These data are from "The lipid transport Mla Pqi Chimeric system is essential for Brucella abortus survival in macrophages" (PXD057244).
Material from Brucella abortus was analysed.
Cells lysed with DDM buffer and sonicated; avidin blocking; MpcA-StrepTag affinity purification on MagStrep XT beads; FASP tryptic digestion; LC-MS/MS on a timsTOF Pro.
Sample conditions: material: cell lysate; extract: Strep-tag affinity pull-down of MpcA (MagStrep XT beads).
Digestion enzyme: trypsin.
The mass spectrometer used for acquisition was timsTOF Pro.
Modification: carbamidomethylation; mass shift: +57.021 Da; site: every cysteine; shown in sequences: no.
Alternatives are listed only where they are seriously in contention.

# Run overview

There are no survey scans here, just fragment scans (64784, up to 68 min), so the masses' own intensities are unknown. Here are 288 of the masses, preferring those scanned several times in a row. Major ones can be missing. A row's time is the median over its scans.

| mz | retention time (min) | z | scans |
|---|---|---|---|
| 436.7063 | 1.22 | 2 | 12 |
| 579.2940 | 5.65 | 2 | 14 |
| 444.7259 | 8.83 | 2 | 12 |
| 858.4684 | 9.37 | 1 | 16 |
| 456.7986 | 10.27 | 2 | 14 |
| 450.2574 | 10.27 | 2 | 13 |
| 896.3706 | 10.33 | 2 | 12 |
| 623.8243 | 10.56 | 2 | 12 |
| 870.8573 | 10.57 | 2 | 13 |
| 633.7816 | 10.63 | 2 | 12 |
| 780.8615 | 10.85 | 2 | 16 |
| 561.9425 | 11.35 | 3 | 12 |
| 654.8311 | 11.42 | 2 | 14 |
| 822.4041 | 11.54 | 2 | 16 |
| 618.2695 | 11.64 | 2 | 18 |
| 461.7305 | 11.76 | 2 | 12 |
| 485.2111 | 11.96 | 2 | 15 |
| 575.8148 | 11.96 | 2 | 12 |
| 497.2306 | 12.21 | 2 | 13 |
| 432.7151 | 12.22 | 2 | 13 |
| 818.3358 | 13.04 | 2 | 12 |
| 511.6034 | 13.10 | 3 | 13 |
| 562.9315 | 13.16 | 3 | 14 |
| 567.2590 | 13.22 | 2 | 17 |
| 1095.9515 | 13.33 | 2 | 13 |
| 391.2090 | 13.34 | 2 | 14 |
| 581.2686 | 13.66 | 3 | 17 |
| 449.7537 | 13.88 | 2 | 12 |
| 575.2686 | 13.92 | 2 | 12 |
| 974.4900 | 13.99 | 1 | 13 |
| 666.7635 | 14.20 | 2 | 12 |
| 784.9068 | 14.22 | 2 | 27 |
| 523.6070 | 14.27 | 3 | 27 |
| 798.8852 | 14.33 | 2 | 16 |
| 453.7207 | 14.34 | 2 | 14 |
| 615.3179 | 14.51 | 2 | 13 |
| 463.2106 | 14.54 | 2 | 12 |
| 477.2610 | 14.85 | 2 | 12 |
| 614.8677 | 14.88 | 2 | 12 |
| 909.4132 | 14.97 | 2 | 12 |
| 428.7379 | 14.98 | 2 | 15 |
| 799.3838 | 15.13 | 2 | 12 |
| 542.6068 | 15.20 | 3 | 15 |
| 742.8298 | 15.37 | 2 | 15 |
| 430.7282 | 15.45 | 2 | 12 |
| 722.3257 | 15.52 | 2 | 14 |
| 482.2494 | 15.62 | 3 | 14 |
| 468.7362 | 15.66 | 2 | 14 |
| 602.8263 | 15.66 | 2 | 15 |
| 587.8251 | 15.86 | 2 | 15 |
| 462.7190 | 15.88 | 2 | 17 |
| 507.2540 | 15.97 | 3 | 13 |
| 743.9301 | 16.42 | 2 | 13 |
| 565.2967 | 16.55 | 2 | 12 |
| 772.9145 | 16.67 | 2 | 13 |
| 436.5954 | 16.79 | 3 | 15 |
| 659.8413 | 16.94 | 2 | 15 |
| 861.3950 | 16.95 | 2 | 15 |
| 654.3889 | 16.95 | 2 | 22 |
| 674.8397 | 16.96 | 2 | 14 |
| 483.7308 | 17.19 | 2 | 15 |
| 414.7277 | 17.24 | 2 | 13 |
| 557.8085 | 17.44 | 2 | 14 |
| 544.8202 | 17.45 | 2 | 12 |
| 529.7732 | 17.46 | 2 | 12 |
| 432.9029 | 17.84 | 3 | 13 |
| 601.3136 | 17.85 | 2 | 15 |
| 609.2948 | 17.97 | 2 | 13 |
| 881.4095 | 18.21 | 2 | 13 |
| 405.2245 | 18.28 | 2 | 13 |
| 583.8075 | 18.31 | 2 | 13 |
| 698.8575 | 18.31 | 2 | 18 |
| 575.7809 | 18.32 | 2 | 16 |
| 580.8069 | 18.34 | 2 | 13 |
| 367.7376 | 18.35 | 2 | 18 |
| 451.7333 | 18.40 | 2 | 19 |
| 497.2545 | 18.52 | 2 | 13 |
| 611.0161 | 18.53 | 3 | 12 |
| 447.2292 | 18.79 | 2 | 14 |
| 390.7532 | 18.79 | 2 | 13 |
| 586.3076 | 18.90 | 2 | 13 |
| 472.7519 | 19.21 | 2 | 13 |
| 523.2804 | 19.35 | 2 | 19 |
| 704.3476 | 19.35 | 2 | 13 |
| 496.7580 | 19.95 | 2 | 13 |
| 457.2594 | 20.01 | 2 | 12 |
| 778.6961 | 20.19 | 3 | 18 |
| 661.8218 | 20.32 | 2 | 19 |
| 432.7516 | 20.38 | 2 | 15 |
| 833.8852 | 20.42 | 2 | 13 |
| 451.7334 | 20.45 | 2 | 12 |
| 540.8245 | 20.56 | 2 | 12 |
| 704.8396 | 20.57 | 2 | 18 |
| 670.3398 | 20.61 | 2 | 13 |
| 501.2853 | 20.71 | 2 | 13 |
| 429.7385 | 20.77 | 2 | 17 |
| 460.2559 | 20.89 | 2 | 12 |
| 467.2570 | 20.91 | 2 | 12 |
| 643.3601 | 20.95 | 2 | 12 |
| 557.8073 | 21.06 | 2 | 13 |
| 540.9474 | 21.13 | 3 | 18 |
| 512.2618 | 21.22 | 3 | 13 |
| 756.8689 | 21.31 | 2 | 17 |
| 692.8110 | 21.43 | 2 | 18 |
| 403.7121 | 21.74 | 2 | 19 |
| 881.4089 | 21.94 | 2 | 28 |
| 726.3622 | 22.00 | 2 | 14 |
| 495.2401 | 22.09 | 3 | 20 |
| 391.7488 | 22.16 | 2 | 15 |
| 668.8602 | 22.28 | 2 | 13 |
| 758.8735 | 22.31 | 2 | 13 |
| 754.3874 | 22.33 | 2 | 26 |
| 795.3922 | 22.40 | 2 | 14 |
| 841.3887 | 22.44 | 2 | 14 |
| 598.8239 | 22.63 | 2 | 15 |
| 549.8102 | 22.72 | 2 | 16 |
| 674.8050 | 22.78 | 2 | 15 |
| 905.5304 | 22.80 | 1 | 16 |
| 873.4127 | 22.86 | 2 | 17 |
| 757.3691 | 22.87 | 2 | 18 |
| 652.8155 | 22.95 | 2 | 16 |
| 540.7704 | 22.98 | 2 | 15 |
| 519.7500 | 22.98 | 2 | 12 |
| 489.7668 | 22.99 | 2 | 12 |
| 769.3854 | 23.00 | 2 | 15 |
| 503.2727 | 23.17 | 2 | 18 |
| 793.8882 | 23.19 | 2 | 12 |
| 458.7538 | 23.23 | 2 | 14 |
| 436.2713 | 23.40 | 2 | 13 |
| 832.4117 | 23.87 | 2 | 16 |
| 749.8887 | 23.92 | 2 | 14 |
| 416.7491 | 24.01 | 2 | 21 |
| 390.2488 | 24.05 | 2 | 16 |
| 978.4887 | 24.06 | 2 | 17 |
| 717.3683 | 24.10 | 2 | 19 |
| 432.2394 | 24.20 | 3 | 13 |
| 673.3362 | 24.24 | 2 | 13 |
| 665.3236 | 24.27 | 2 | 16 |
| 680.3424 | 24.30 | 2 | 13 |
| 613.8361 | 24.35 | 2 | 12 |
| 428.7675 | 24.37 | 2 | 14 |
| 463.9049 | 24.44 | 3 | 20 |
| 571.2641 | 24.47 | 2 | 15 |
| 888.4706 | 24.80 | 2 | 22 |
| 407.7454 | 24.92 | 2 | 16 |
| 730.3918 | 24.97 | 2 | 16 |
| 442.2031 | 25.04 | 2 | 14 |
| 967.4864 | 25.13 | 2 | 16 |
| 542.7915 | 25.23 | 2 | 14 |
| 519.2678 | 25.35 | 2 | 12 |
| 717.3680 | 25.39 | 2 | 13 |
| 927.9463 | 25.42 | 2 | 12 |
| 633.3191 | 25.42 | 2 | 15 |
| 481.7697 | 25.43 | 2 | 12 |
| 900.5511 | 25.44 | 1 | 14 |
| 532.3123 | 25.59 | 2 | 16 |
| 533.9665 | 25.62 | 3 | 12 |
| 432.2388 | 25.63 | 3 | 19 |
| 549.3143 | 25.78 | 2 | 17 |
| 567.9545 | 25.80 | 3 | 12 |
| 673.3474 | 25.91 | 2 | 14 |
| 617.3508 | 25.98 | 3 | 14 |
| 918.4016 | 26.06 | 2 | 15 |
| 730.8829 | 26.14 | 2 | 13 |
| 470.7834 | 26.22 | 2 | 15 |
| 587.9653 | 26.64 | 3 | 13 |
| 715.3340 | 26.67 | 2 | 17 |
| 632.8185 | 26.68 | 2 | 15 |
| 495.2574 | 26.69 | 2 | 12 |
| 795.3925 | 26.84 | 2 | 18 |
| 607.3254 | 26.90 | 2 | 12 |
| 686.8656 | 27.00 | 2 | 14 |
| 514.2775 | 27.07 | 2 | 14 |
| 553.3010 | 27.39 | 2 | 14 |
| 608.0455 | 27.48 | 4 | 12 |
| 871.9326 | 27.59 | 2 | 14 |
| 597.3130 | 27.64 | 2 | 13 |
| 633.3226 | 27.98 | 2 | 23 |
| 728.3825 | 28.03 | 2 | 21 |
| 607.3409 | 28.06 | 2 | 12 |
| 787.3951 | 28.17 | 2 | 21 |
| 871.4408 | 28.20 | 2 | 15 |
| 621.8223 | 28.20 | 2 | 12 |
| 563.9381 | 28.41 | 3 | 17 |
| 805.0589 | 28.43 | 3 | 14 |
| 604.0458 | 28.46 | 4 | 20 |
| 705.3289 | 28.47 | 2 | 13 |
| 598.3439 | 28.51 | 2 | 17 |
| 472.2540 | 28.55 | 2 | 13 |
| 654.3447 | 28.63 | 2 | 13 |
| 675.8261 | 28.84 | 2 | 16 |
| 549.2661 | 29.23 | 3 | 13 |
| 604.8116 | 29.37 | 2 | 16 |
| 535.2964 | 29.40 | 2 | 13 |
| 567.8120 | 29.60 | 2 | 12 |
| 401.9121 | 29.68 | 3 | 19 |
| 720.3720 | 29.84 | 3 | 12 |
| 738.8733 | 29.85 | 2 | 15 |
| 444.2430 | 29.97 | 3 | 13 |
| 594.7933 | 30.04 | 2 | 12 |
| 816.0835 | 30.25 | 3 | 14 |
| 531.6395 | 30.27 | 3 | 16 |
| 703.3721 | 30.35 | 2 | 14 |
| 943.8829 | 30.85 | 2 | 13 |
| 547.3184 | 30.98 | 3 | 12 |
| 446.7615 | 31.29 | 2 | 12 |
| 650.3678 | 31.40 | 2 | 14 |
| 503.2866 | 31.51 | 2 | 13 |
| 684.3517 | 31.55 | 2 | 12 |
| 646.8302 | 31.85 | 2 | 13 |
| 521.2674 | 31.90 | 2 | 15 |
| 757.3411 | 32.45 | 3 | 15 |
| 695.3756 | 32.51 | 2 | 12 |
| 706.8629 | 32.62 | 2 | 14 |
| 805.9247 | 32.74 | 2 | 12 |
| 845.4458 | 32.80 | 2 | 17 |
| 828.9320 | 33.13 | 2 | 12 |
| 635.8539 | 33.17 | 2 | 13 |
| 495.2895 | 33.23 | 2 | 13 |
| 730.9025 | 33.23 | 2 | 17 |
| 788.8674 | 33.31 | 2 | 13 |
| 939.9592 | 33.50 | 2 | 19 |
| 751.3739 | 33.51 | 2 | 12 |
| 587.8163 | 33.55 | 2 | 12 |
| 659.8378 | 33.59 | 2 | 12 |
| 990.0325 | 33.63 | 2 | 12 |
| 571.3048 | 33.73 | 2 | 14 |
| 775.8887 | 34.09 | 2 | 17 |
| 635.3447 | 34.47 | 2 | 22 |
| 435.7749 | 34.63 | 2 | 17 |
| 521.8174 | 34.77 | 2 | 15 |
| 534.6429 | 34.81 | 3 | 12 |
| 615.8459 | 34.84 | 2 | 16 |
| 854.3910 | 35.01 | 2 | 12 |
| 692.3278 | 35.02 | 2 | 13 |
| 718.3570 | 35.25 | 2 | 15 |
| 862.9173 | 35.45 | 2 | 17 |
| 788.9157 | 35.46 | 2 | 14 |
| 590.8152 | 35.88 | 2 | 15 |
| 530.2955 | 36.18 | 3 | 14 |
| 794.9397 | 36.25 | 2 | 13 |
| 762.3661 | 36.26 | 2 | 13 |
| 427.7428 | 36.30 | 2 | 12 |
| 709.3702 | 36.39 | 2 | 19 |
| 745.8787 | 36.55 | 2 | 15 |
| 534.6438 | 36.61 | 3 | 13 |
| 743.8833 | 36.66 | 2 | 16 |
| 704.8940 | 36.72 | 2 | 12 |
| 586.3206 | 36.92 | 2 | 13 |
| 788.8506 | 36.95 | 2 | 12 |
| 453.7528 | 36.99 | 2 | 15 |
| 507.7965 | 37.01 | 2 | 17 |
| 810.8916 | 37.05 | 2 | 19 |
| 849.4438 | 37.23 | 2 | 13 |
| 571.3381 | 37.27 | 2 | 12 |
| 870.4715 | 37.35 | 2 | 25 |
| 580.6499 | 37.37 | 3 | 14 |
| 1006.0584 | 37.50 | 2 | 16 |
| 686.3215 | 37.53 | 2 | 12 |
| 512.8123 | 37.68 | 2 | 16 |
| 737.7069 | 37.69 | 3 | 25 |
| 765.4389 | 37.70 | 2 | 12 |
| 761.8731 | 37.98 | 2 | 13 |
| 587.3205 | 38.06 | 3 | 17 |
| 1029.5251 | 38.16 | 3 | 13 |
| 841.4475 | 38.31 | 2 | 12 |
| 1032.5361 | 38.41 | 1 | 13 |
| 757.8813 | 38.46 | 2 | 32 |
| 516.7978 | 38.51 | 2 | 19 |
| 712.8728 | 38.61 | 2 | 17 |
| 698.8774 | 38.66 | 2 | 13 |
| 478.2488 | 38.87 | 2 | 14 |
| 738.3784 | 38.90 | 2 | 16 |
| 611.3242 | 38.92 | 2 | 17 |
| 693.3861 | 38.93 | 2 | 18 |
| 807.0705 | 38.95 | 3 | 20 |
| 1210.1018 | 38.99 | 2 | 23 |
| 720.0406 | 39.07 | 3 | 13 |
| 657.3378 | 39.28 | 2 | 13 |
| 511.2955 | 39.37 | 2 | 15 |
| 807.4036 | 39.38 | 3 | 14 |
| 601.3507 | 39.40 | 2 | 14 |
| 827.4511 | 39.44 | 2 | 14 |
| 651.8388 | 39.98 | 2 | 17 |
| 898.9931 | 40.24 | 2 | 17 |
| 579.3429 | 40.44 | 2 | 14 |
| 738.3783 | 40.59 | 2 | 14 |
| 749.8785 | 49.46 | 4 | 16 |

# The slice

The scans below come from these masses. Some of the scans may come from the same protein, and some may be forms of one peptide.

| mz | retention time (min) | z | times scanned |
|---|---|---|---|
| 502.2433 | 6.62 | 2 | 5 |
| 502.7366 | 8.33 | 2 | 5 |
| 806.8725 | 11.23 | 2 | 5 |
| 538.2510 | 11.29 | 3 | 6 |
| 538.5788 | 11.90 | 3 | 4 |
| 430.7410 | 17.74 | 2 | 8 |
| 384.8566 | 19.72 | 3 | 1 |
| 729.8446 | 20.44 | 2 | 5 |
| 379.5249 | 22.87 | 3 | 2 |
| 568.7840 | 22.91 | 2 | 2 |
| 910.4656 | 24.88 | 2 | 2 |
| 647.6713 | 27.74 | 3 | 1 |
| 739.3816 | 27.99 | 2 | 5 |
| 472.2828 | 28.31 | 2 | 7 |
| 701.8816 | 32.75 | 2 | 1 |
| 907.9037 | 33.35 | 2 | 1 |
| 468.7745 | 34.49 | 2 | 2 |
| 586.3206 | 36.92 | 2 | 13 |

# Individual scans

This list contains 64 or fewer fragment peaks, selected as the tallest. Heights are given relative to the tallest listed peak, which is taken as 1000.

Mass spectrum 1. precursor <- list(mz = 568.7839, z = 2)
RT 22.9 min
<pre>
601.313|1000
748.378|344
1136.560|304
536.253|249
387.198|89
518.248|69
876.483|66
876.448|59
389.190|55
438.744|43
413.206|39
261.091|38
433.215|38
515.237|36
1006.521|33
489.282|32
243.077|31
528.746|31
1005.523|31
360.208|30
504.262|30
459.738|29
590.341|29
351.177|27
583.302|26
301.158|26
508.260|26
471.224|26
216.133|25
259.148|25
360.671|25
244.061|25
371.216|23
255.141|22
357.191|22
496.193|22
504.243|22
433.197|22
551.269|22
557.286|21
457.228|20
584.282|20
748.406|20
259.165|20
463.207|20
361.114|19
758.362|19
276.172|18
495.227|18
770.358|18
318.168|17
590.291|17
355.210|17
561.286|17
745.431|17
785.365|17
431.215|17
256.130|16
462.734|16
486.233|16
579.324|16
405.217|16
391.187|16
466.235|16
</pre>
Interpretation: MEKFPMTPR
Match confidence: near certain, 99%
Fragment matches: 243.077 = b2-H2O, 255.141 = y2-NH3, 261.091 = b2, 276.172 = KF internal, 301.158 = y5++, 355.210 = y3-H2O, 389.190 = b3, 405.217 = EKF internal, 433.197 = b7++, 438.744 = y7++, 504.262 = y4, 508.260 = a4, 518.248 = b4-H2O, 536.253 = b4, 583.302 = y5-H2O, 584.282 = y5-NH3, 601.313 = y5, 748.378 = y6, 876.483 = y7, 1005.523 = y8, 1006.521 = y8 isotope, 1136.560 = parent

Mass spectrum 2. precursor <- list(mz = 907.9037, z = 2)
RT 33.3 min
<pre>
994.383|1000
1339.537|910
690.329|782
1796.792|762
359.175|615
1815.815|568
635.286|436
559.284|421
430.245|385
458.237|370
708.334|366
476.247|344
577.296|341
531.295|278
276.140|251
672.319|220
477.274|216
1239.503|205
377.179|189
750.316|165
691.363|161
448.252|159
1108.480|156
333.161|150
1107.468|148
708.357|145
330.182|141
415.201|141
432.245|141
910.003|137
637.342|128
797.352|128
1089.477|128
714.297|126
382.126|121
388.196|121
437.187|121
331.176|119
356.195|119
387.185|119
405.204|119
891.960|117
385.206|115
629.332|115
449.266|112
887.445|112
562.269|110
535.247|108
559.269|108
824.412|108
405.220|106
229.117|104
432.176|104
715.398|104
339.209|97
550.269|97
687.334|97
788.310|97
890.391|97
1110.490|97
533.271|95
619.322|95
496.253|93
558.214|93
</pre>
Interpretation: FGATVTMIDEDTEEEK
Match confidence: near certain, 99%
Fragment matches: 229.117 = ID internal, 276.140 = b3, 359.175 = b4-H2O, 377.179 = b4, 387.185 = y3-H2O, 405.204 = y3, 448.252 = a5, 458.237 = b5-H2O, 476.247 = b5, 559.284 = b6-H2O, 577.296 = b6, 635.286 = y5, 690.329 = b7-H2O, 708.334 = b7, 750.316 = y6, 797.352 = y14-NH3++, 994.383 = y8, 1089.477 = y9-H2O, 1107.468 = y9, 1108.480 = y9 isotope, 1339.537 = y11

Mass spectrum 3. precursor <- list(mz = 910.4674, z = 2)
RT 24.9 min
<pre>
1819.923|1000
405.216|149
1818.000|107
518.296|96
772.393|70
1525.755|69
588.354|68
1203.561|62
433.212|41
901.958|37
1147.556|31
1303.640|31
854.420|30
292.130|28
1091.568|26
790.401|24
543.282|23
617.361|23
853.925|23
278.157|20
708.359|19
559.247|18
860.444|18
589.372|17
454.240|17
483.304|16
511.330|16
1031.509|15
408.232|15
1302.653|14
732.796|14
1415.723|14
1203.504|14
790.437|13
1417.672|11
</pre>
Interpretation: IYQIVGDQEADVKEGR
Match confidence: very likely, 90%
Fragment matches: 405.216 = b3, 518.296 = b4, 588.354 = y5, 589.372 = a5, 617.361 = b5, 708.359 = y13++, 772.393 = y14++, 853.925 = y15++, 854.420 = y15++ isotope, 901.958 = parent-NH3++, 1031.509 = y9, 1203.561 = y11, 1302.653 = y12, 1415.723 = y13, 1525.755 = y14-H2O, 1819.923 = parent

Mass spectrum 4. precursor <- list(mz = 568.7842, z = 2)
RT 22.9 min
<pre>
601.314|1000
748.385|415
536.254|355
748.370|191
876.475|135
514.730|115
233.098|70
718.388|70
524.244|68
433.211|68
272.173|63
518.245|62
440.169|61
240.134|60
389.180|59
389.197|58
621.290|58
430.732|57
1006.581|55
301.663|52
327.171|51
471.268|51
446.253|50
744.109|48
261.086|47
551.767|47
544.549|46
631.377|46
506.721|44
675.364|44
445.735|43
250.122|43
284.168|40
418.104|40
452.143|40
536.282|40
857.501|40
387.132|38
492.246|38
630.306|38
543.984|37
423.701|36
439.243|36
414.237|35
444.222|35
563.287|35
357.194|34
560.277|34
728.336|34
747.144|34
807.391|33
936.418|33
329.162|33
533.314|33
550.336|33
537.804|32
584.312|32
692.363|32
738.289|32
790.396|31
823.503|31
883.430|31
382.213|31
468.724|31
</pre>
Same precursor as scan 1 and at about the same time. The peaks in common include scan 1's b2, b3, b4, y5, y6 and y7.
Interpretation: MEKFPMTPR
Match confidence: near certain, 98%
Fragment matches: 233.098 = a2, 261.086 = b2, 272.173 = y2, 389.180 = b3, 518.245 = b4-H2O, 536.254 = b4, 560.277 = parent-NH3++, 601.314 = y5, 748.385 = y6, 876.475 = y7

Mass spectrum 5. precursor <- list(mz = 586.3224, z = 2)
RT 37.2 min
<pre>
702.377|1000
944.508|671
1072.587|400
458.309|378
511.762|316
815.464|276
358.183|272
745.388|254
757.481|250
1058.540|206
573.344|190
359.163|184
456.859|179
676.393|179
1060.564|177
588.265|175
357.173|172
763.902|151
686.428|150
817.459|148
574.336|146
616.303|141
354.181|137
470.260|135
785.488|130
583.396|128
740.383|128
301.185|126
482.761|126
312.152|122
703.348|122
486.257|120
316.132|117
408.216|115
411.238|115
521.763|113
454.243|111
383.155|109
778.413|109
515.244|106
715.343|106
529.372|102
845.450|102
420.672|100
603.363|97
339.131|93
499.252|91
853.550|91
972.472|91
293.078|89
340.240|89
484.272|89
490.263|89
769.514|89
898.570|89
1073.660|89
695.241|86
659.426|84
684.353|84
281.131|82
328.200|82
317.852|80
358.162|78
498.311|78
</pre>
Interpretation: INELEDLVAR
Match confidence: near certain, 99%
Fragment matches: 328.200 = y3-NH3, 357.173 = b3, 358.162 = LED internal, 458.309 = y4, 470.260 = b4, 573.344 = y5, 702.377 = y6, 815.464 = y7, 944.508 = y8, 1058.540 = y9

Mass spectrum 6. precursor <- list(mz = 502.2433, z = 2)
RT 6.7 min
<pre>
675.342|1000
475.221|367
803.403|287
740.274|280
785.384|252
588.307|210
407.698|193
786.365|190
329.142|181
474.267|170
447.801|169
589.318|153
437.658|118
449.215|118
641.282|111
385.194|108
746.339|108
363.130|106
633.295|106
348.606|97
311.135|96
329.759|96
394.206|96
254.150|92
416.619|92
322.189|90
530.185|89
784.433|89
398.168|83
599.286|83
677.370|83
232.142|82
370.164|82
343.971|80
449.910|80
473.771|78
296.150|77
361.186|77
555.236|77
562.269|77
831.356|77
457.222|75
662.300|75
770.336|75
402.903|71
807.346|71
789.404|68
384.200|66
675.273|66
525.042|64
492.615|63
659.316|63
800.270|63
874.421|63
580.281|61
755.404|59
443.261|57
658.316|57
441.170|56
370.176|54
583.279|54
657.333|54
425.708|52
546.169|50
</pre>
Interpretation: EAQSLNEGR
Match confidence: near certain, 99%
Fragment matches: 232.142 = y2, 311.135 = b3-H2O, 329.142 = b3, 361.186 = y3, 398.168 = b4-H2O, 457.222 = y4-H2O, 475.221 = y4, 588.307 = y5, 657.333 = y6-H2O, 658.316 = y6-NH3, 675.342 = y6, 785.384 = y7-H2O, 786.365 = y7-NH3, 803.403 = y7, 874.421 = y8

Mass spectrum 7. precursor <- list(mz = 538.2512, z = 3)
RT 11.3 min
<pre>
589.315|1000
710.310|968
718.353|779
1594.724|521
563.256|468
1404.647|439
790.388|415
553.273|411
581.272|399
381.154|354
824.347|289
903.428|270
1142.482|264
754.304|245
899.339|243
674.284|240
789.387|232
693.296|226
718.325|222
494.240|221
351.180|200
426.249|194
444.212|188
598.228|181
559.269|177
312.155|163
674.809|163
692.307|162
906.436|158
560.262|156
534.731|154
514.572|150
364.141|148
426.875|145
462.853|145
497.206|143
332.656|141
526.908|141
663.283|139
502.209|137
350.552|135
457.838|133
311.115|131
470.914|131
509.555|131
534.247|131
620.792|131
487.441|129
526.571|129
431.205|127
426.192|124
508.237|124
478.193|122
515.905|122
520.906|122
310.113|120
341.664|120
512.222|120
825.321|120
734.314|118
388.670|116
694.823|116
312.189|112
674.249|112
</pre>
Interpretation: AHGDLSENAEYHAAK
Match confidence: near certain, 99%
Fragment matches: 381.154 = b4, 426.249 = y4, 444.212 = LSEN internal, 478.193 = NAEY internal, 494.240 = b5, 508.237 = y9-NH3++, 514.572 = y14+++, 553.273 = a6, 560.262 = y10++, 563.256 = b6-H2O, 581.272 = b6, 589.315 = y5, 692.307 = b7-H2O, 710.310 = b7, 718.353 = y6, 789.387 = y7, 824.347 = b8, 903.428 = y8, 1404.647 = y13

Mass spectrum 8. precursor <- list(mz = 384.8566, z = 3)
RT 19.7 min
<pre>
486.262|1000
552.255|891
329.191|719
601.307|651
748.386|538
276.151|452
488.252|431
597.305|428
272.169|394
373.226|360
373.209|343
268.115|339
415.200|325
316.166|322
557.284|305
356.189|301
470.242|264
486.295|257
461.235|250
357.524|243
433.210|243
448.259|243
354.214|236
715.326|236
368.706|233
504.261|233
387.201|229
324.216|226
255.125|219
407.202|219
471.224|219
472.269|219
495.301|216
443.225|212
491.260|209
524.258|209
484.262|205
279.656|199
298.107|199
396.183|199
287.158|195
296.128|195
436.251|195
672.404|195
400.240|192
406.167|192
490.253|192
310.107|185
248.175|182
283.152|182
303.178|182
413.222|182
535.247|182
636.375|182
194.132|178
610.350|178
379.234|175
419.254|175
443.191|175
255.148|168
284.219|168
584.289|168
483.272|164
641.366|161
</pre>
Relative to scan 4, this peptide measures about 15.99 Da heavier. Shared peaks include scan 4's y2, y5 and y6. Moved by the same mass: scan 4's b4 to 552.255.
Interpretation: M[+15.9949]EKFPMTPR
Match confidence: near certain, 99%
Fragment matches: 255.148 = y2-NH3, 268.115 = b4-NH3++, 272.169 = y2, 356.189 = y3-NH3, 373.226 = y3, 488.252 = b4-CH4SO, 504.261 = y4, 524.258 = a4, 552.255 = b4, 584.289 = y5-NH3, 601.307 = y5, 748.386 = y6

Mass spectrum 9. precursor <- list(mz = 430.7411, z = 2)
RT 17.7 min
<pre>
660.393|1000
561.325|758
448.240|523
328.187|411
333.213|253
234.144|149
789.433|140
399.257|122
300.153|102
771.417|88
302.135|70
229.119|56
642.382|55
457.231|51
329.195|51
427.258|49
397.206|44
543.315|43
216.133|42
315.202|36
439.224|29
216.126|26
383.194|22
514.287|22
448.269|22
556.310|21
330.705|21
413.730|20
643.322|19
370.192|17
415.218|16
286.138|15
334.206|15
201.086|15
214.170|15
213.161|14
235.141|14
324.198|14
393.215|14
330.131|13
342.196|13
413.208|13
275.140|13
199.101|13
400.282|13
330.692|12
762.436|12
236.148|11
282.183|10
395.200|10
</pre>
Interpretation: AEVIDVSK
Match confidence: near certain, 99%
Fragment matches: 201.086 = b2, 213.161 = VI internal, 216.133 = y2-H2O, 229.119 = EV internal, 234.144 = y2, 300.153 = b3, 302.135 = DVS internal, 315.202 = y3-H2O, 328.187 = VID internal, 330.705 = y6++, 333.213 = y3, 415.218 = IDVS internal, 427.258 = VIDV internal, 448.240 = y4, 457.231 = EVID internal, 543.315 = y5-H2O, 561.325 = y5, 642.382 = y6-H2O, 660.393 = y6, 771.417 = y7-H2O, 789.433 = y7

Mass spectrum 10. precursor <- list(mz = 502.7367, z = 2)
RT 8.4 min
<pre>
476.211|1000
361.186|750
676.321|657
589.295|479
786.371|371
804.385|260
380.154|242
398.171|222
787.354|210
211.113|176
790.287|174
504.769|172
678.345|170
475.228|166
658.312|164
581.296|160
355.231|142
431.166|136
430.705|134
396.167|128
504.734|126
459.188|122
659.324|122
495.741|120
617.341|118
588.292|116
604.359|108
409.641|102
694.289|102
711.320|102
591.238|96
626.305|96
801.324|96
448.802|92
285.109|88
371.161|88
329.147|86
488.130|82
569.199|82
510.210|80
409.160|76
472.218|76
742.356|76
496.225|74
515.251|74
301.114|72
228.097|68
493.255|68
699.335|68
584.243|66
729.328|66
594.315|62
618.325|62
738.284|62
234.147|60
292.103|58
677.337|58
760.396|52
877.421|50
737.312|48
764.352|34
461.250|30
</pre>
Against scan 6, this peptide measures about 0.99 Da heavier. Shared peaks include scan 6's b3 and y3. Shifted by that mass: scan 6's y4 to 476.211, y5 to 589.295, y6 to 676.321, y7 to 804.385.
Interpretation: EAQSLN[+0.9840]EGR
Match confidence: near certain, 98%
Fragment matches: 329.147 = b3, 361.186 = y3, 398.171 = b4-H2O, 459.188 = y4-NH3, 476.211 = y4, 589.295 = y5, 658.312 = y6-H2O, 676.321 = y6, 786.371 = y7-H2O, 787.354 = y7-NH3, 804.385 = y7

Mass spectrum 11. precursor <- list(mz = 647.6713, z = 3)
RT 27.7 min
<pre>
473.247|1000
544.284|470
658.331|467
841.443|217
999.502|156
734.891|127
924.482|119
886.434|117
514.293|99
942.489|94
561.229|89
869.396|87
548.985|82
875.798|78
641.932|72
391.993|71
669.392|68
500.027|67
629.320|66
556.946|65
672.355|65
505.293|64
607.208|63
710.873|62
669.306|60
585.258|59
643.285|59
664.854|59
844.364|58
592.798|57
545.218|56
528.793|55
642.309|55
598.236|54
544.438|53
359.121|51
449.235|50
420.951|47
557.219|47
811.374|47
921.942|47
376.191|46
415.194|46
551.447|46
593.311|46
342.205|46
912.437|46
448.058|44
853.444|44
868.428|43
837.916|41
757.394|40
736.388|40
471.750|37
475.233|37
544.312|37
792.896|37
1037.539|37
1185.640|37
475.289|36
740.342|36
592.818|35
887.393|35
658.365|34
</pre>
Interpretation: ALIGKGEGDTIEVNAPGGSR
Match confidence: very likely, 90%
Fragment matches: 342.205 = IEV internal, 359.121 = GEGD internal, 376.191 = y4, 471.750 = b10++, 473.247 = y5, 544.284 = y6, 592.818 = b12++, 658.331 = y7, 669.392 = b7, 734.891 = b15++, 757.394 = y8, 841.443 = b9, 868.428 = y9-H2O, 869.396 = y9-NH3, 886.434 = y9, 924.482 = b10-H2O, 942.489 = b10, 999.502 = y10

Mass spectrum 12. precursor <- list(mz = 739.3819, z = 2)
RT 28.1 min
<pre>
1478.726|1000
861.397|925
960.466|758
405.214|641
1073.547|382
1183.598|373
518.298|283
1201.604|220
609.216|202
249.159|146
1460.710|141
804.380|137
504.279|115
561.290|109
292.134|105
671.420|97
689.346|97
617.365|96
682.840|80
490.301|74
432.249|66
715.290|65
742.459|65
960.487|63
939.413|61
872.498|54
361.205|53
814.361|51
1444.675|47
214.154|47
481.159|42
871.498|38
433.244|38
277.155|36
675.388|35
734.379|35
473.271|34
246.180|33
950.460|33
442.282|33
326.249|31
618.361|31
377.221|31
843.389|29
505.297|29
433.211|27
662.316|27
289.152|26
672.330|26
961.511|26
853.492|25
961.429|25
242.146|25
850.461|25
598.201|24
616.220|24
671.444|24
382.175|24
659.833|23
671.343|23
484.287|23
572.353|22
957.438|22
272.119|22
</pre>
Compared with scan 3, the neutral mass is about 342.17 Da lighter. The peaks in common include scan 3's b3, b4 and b5. Moved by the same mass: that scan's y5 to 246.180 (y2 here), y9 to 689.346 (y6 here), y11 to 861.397 (y8 here), y12 to 960.466 (y9 here), y13 to 1073.547 (y10 here).
Interpretation: IYQIVGDQEADVK
Match confidence: near certain, 99%
Fragment matches: 246.180 = y2, 249.159 = a2, 277.155 = b2, 361.205 = y3, 377.221 = a3, 405.214 = b3, 432.249 = y4, 490.301 = a4, 504.279 = YQIV internal, 518.298 = b4, 561.290 = y5, 617.365 = b5, 671.343 = y6-H2O, 672.330 = y6-NH3, 682.840 = y12++, 689.346 = y6, 804.380 = y7, 843.389 = y8-H2O, 861.397 = y8, 960.466 = y9, 1073.547 = y10, 1183.598 = y11-H2O, 1201.604 = y11

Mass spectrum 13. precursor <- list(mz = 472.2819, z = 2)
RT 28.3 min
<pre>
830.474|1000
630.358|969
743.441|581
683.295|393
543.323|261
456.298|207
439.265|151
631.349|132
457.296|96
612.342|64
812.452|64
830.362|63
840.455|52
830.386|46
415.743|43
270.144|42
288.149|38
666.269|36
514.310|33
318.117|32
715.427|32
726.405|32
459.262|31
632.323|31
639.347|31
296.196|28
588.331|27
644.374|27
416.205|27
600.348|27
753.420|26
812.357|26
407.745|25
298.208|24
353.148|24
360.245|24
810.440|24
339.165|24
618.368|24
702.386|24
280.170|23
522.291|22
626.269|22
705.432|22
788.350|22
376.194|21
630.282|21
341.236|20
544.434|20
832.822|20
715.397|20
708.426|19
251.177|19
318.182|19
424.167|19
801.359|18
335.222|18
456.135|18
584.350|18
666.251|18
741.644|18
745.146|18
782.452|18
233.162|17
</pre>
Interpretation: ISISSPIAR
Match confidence: near certain, 99%
Fragment matches: 296.196 = b3-H2O, 415.743 = y8++, 439.265 = y4-NH3, 456.298 = y4, 543.323 = y5, 612.342 = y6-H2O, 630.358 = y6, 726.405 = y7-NH3, 743.441 = y7, 812.452 = y8-H2O, 830.474 = y8
Likely also present: IFGSFGCR (2+), giving 318.182 = b3, 626.269 = y5, 683.295 = y6, 830.362 = y7

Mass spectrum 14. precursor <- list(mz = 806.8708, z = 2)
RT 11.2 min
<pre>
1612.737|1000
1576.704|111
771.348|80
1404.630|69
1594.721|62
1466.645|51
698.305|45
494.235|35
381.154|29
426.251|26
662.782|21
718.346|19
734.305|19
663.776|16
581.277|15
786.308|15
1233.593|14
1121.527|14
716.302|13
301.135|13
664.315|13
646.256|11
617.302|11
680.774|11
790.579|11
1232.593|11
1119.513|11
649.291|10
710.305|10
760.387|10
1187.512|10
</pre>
The same neutral mass as scan 7, in a different charge state and at about the same time. The peaks in common include scan 7's b4, b5, b6, b7, y4, y6 and y13.
Interpretation: AHGDLSENAEYHAAK
Match confidence: near certain, 99%
Fragment matches: 381.154 = b4, 426.251 = y4, 494.235 = b5, 581.277 = b6, 662.782 = b12++, 698.305 = b13++, 710.305 = b7, 718.346 = y6, 771.348 = y14++, 1119.513 = y10, 1187.512 = b11, 1232.593 = y11, 1233.593 = y11 isotope, 1404.630 = y13, 1466.645 = b14, 1612.737 = parent

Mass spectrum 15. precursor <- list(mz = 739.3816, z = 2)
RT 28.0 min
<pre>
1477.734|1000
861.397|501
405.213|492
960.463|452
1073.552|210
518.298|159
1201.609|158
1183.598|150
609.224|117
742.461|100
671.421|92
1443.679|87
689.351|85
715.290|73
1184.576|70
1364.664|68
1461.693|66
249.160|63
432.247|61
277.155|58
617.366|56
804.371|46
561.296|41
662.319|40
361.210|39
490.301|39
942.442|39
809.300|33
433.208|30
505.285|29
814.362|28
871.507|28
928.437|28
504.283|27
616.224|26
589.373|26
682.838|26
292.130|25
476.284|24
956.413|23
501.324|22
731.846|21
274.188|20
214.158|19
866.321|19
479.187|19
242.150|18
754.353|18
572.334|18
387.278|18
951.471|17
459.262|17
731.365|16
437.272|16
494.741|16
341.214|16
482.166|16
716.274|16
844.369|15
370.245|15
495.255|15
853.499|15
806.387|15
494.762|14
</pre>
Same precursor as scan 12 and at about the same time. Recurring here: that scan's y5, y6, y7, y8, y9, y10, y11 and y12++.
Interpretation: IYQIVGDQEADVK
Match confidence: near certain, 99%
Fragment matches: 242.150 = QI internal, 249.160 = a2, 277.155 = b2, 292.130 = YQ internal, 361.210 = y3, 405.213 = b3, 432.247 = y4, 490.301 = a4, 504.283 = YQIV internal, 518.298 = b4, 561.296 = y5, 589.373 = a5, 617.366 = b5, 682.838 = y12++, 689.351 = y6, 804.371 = y7, 844.369 = y8-NH3, 861.397 = y8, 942.442 = y9-H2O, 960.463 = y9, 1073.552 = y10, 1183.598 = y11-H2O, 1184.576 = y11-NH3, 1201.609 = y11, 1364.664 = y12

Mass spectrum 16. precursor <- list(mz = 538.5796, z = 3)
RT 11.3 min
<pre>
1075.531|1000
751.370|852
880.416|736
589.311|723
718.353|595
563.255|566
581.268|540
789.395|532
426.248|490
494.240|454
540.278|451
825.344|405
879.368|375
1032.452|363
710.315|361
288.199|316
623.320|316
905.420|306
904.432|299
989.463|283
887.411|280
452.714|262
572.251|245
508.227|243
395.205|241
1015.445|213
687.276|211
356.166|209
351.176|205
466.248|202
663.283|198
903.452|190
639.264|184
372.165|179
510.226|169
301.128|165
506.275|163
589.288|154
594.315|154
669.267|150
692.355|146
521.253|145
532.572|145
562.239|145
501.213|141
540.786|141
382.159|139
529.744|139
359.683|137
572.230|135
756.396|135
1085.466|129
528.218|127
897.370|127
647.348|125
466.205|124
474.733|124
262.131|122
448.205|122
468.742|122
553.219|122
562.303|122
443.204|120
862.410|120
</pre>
Against scan 7, the neutral mass is about 0.99 Da heavier. Recurring here: scan 7's b5, b6, b7, y4, y5, y6 and y7. Shifted by that mass: scan 7's b8 to 825.344, y8 to 904.432.
Interpretation: AHGDLSEN[+0.9840]AEYHAAK
Match confidence: near certain, 99%
Fragment matches: 351.176 = y6-NH3++, 359.683 = y6++, 395.205 = y7++, 426.248 = y4, 443.204 = YHAA internal, 452.714 = y8++, 466.248 = a5, 494.240 = b5, 501.213 = AEYH internal, 508.227 = y9-H2O++, 532.572 = parent-H2O+++, 563.255 = b6-H2O, 581.268 = b6, 589.311 = y5, 663.283 = b12++, 710.315 = b7, 718.353 = y6, 789.395 = y7, 825.344 = b8, 879.368 = b9-NH3, 887.411 = y8-NH3, 904.432 = y8, 1015.445 = y9-H2O

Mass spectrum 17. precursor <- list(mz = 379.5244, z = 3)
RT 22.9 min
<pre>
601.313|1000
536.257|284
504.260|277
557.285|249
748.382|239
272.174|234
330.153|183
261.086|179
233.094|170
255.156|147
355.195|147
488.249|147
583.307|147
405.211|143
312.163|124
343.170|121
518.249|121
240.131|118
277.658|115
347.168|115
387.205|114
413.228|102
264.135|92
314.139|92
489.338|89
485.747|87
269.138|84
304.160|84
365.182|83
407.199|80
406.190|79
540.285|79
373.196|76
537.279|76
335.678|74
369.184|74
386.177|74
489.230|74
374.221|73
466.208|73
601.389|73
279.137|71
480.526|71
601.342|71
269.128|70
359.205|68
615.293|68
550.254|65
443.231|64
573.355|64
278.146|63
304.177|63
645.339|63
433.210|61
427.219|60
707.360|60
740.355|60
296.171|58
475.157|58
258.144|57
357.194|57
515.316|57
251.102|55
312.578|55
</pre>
Same neutral mass as scan 1, in a different charge state and at about the same time. Recurring here: that scan's b2, b4, y4, y5 and y6.
Interpretation: MEKFPMTPR
Match confidence: near certain, 99%
Fragment matches: 233.094 = a2, 261.086 = b2, 272.174 = y2, 387.205 = EKF-H2O internal, 405.211 = EKF internal, 504.260 = y4, 518.249 = b4-H2O, 536.257 = b4, 583.307 = y5-H2O, 601.313 = y5, 615.293 = b5-H2O, 748.382 = y6

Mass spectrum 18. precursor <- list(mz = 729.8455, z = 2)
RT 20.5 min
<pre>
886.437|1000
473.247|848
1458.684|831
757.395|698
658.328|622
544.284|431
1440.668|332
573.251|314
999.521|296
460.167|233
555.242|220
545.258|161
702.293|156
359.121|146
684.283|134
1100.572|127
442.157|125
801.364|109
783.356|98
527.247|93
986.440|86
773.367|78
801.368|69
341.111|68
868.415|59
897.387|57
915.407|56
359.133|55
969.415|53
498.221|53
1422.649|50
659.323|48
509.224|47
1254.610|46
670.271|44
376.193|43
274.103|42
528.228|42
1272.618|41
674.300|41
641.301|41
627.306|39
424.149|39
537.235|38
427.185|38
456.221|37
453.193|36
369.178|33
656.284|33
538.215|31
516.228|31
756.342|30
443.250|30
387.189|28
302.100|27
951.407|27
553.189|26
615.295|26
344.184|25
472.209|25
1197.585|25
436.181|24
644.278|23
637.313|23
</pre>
Relative to scan 11, this peptide measures about 482.32 Da lighter. The peaks in common include scan 11's y4, y5, y6, y7, y8, y9 and y10. Shifted by that mass: scan 11's b9 to 359.121 (b4 here), b10 to 460.167 (b5 here).
Interpretation: GEGDTIEVNAPGGSR
Match confidence: near certain, 99%
Fragment matches: 274.103 = GDT internal, 302.100 = EGD internal, 341.111 = b4-H2O, 344.184 = TIE internal, 359.121 = b4, 376.193 = y4, 387.189 = GDTI internal, 442.157 = b5-H2O, 443.250 = TIEV internal, 456.221 = y5-NH3, 460.167 = b5, 473.247 = y5, 544.284 = y6, 545.258 = a6, 555.242 = b6-H2O, 573.251 = b6, 641.301 = y7-NH3, 658.328 = y7, 674.300 = a7, 684.283 = b7-H2O, 702.293 = b7, 757.395 = y8, 773.367 = a8, 783.356 = b8-H2O, 801.364 = b8, 886.437 = y9, 897.387 = b9-H2O, 915.407 = b9, 969.415 = b10-NH3, 986.440 = b10, 999.521 = y10, 1100.572 = y11, 1197.585 = y12-H2O, 1254.610 = y13-H2O, 1272.618 = y13, 1458.684 = parent

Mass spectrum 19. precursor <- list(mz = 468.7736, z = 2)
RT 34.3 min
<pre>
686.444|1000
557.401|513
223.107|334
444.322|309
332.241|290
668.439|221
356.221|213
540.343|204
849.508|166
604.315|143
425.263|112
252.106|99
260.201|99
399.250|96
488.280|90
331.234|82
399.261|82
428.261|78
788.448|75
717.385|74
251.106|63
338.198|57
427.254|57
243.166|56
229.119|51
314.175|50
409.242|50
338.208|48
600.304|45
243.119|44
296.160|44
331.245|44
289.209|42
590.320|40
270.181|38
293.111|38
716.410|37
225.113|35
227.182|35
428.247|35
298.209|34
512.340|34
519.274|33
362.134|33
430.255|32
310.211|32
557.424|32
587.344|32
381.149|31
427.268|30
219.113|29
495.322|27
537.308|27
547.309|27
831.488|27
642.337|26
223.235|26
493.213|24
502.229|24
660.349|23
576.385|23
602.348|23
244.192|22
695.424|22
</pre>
Interpretation: SYEIIALK
Match confidence: near certain, 99%
Fragment matches: 223.107 = a2, 243.166 = y2-NH3, 251.106 = b2, 260.201 = y2, 331.234 = y3, 338.208 = EII-H2O internal, 356.221 = EII internal, 362.134 = b3-H2O, 425.263 = y7++, 427.254 = EIIA internal, 444.322 = y4, 557.401 = y5, 668.439 = y6-H2O, 686.444 = y6, 831.488 = y7-H2O, 849.508 = y7

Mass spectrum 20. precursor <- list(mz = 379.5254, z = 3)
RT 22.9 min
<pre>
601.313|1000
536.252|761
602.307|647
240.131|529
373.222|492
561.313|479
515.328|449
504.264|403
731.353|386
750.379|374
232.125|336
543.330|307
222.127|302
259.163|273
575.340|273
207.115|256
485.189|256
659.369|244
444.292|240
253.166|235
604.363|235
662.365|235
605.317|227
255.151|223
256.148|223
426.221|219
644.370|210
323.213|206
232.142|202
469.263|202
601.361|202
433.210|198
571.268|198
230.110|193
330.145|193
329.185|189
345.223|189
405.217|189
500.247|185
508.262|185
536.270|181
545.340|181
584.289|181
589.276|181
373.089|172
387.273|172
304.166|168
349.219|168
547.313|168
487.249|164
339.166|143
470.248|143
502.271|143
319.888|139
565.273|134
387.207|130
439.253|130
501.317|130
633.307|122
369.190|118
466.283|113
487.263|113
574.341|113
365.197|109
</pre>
Same neutral mass as scan 1, in a different charge state and at about the same time. Shared peaks include scan 1's b4, y4 and y5.
Interpretation: MEKFPMTPR
Match confidence: very likely, 90%
Fragment matches: 373.222 = y3, 405.217 = EKF internal, 504.264 = y4, 508.262 = a4, 536.252 = b4, 584.289 = y5-NH3, 601.313 = y5, 633.307 = b5, 731.353 = y6-NH3

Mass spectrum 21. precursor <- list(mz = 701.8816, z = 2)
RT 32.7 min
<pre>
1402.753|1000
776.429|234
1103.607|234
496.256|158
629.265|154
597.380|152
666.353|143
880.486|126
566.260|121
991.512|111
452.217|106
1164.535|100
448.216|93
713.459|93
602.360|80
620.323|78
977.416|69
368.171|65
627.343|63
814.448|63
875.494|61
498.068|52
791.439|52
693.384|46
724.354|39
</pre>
Relative to scan 9, this peptide measures about 542.28 Da heavier. Shifted by that mass: that scan's y2 to 776.429 (y7 here), y3 to 875.494 (y8 here), y5 to 1103.607 (y10 here).
Interpretation: AEVIDVSKLTGDR
Match confidence: very likely, 90%
Fragment matches: 448.216 = y4, 627.343 = b6, 666.353 = y12++, 776.429 = y7, 875.494 = y8, 1103.607 = y10, 1402.753 = parent

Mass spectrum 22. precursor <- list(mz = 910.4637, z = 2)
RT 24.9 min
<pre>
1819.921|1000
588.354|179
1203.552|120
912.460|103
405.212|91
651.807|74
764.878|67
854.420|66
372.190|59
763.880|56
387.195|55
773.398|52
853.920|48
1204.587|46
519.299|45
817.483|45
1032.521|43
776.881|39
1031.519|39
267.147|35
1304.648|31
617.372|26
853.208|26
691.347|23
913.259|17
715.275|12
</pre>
The same precursor as scan 3 and at about the same time. Shared peaks include that scan's b3, b5, y5, y9, y11 and y15++.
Interpretation: IYQIVGDQEADVKEGR
Match confidence: very likely, 90%
Fragment matches: 405.212 = b3, 588.354 = y5, 617.372 = b5, 651.807 = y12++, 763.880 = y14-NH3++, 853.920 = y15++, 854.420 = y15++ isotope, 1031.519 = y9, 1032.521 = y9 isotope, 1203.552 = y11, 1819.921 = parent

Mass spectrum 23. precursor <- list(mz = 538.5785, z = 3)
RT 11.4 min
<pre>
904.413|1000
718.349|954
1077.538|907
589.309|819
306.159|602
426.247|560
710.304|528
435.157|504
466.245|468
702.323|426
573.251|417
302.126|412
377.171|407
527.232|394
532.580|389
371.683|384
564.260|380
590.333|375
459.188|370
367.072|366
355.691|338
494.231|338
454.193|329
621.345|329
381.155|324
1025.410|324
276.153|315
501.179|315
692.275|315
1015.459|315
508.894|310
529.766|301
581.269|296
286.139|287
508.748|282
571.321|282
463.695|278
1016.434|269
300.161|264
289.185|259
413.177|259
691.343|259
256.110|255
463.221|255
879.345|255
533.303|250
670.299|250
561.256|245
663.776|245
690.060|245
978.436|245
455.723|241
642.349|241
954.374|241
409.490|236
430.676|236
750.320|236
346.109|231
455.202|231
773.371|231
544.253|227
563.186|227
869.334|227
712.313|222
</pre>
Same precursor as scan 16 and at about the same time. Shared peaks include that scan's b5, b6, b7, y4, y5, y6 and y8.
Interpretation: AHGDLSEN[+0.9840]AEYHAAK
Match confidence: very likely, 90%
Fragment matches: 286.139 = GDL internal, 289.185 = y3, 381.155 = b4, 413.177 = b8++, 426.247 = y4, 494.231 = b5, 532.580 = parent-H2O+++, 581.269 = b6, 589.309 = y5, 710.304 = b7, 718.349 = y6, 879.345 = b9-NH3, 904.413 = y8, 1015.459 = y9-H2O, 1016.434 = y9-NH3, 1025.410 = b10

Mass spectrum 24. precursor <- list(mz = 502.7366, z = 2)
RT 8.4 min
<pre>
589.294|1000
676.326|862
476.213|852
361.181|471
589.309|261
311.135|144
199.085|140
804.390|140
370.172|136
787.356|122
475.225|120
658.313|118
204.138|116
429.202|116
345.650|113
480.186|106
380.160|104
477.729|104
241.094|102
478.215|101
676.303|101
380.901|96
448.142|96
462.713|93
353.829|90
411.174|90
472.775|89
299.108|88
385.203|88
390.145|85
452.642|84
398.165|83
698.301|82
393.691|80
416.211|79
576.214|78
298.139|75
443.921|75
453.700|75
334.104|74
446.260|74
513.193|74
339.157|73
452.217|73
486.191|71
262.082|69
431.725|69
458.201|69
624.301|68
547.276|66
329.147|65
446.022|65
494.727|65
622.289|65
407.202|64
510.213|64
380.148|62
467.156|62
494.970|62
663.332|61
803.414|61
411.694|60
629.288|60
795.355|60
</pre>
The same precursor as scan 10 and at about the same time. Shared peaks include scan 10's b3, y3, y4, y5, y6 and y7.
Interpretation: EAQSLN[+0.9840]EGR
Match confidence: near certain, 99%
Fragment matches: 311.135 = b3-H2O, 329.147 = b3, 361.181 = y3, 393.691 = y7-H2O++, 398.165 = b4-H2O, 429.202 = y8-H2O++, 458.201 = y4-H2O, 476.213 = y4, 589.294 = y5, 658.313 = y6-H2O, 676.326 = y6, 787.356 = y7-NH3, 804.390 = y7

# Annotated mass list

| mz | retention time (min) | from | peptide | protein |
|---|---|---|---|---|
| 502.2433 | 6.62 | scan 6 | EAQSLNEGR | greA |
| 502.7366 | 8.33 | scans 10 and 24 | EAQSLN[+0.9840]EGR | greA |
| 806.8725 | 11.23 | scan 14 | AHGDLSENAEYHAAK | greA |
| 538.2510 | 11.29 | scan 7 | AHGDLSENAEYHAAK | greA |
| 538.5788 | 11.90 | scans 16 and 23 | AHGDLSEN[+0.9840]AEYHAAK | greA |
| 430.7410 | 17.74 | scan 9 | AEVIDVSK | greA |
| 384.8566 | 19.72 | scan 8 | M[+15.9949]EKFPMTPR | greA |
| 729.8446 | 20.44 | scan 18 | GEGDTIEVNAPGGSR | greA |
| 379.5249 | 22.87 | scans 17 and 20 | MEKFPMTPR | greA |
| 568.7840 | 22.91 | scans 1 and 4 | MEKFPMTPR | greA |
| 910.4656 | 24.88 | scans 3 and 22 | IYQIVGDQEADVKEGR | greA |
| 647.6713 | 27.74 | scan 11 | ALIGKGEGDTIEVNAPGGSR | greA |
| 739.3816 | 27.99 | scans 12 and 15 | IYQIVGDQEADVK | greA |
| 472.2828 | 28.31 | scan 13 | ISISSPIAR | greA |
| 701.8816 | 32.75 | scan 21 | AEVIDVSKLTGDR | greA |
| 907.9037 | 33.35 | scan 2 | FGATVTMIDEDTEEEK | greA |
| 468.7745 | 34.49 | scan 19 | SYEIIALK | greA |
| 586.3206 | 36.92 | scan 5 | INELEDLVAR | greA |

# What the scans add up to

- Scans 1, 2, 3, 4, 5, 6, 7, 8, 9, 10, 11, 12, 13, 14, 15, 16, 17, 18, 19, 20, 21, 22, 23 and 24: 13 peptides of Transcription elongation factor GreA (greA, Q57C09). These scans cover residues 1-9, 38-84 and 87-155 of its 157 residues.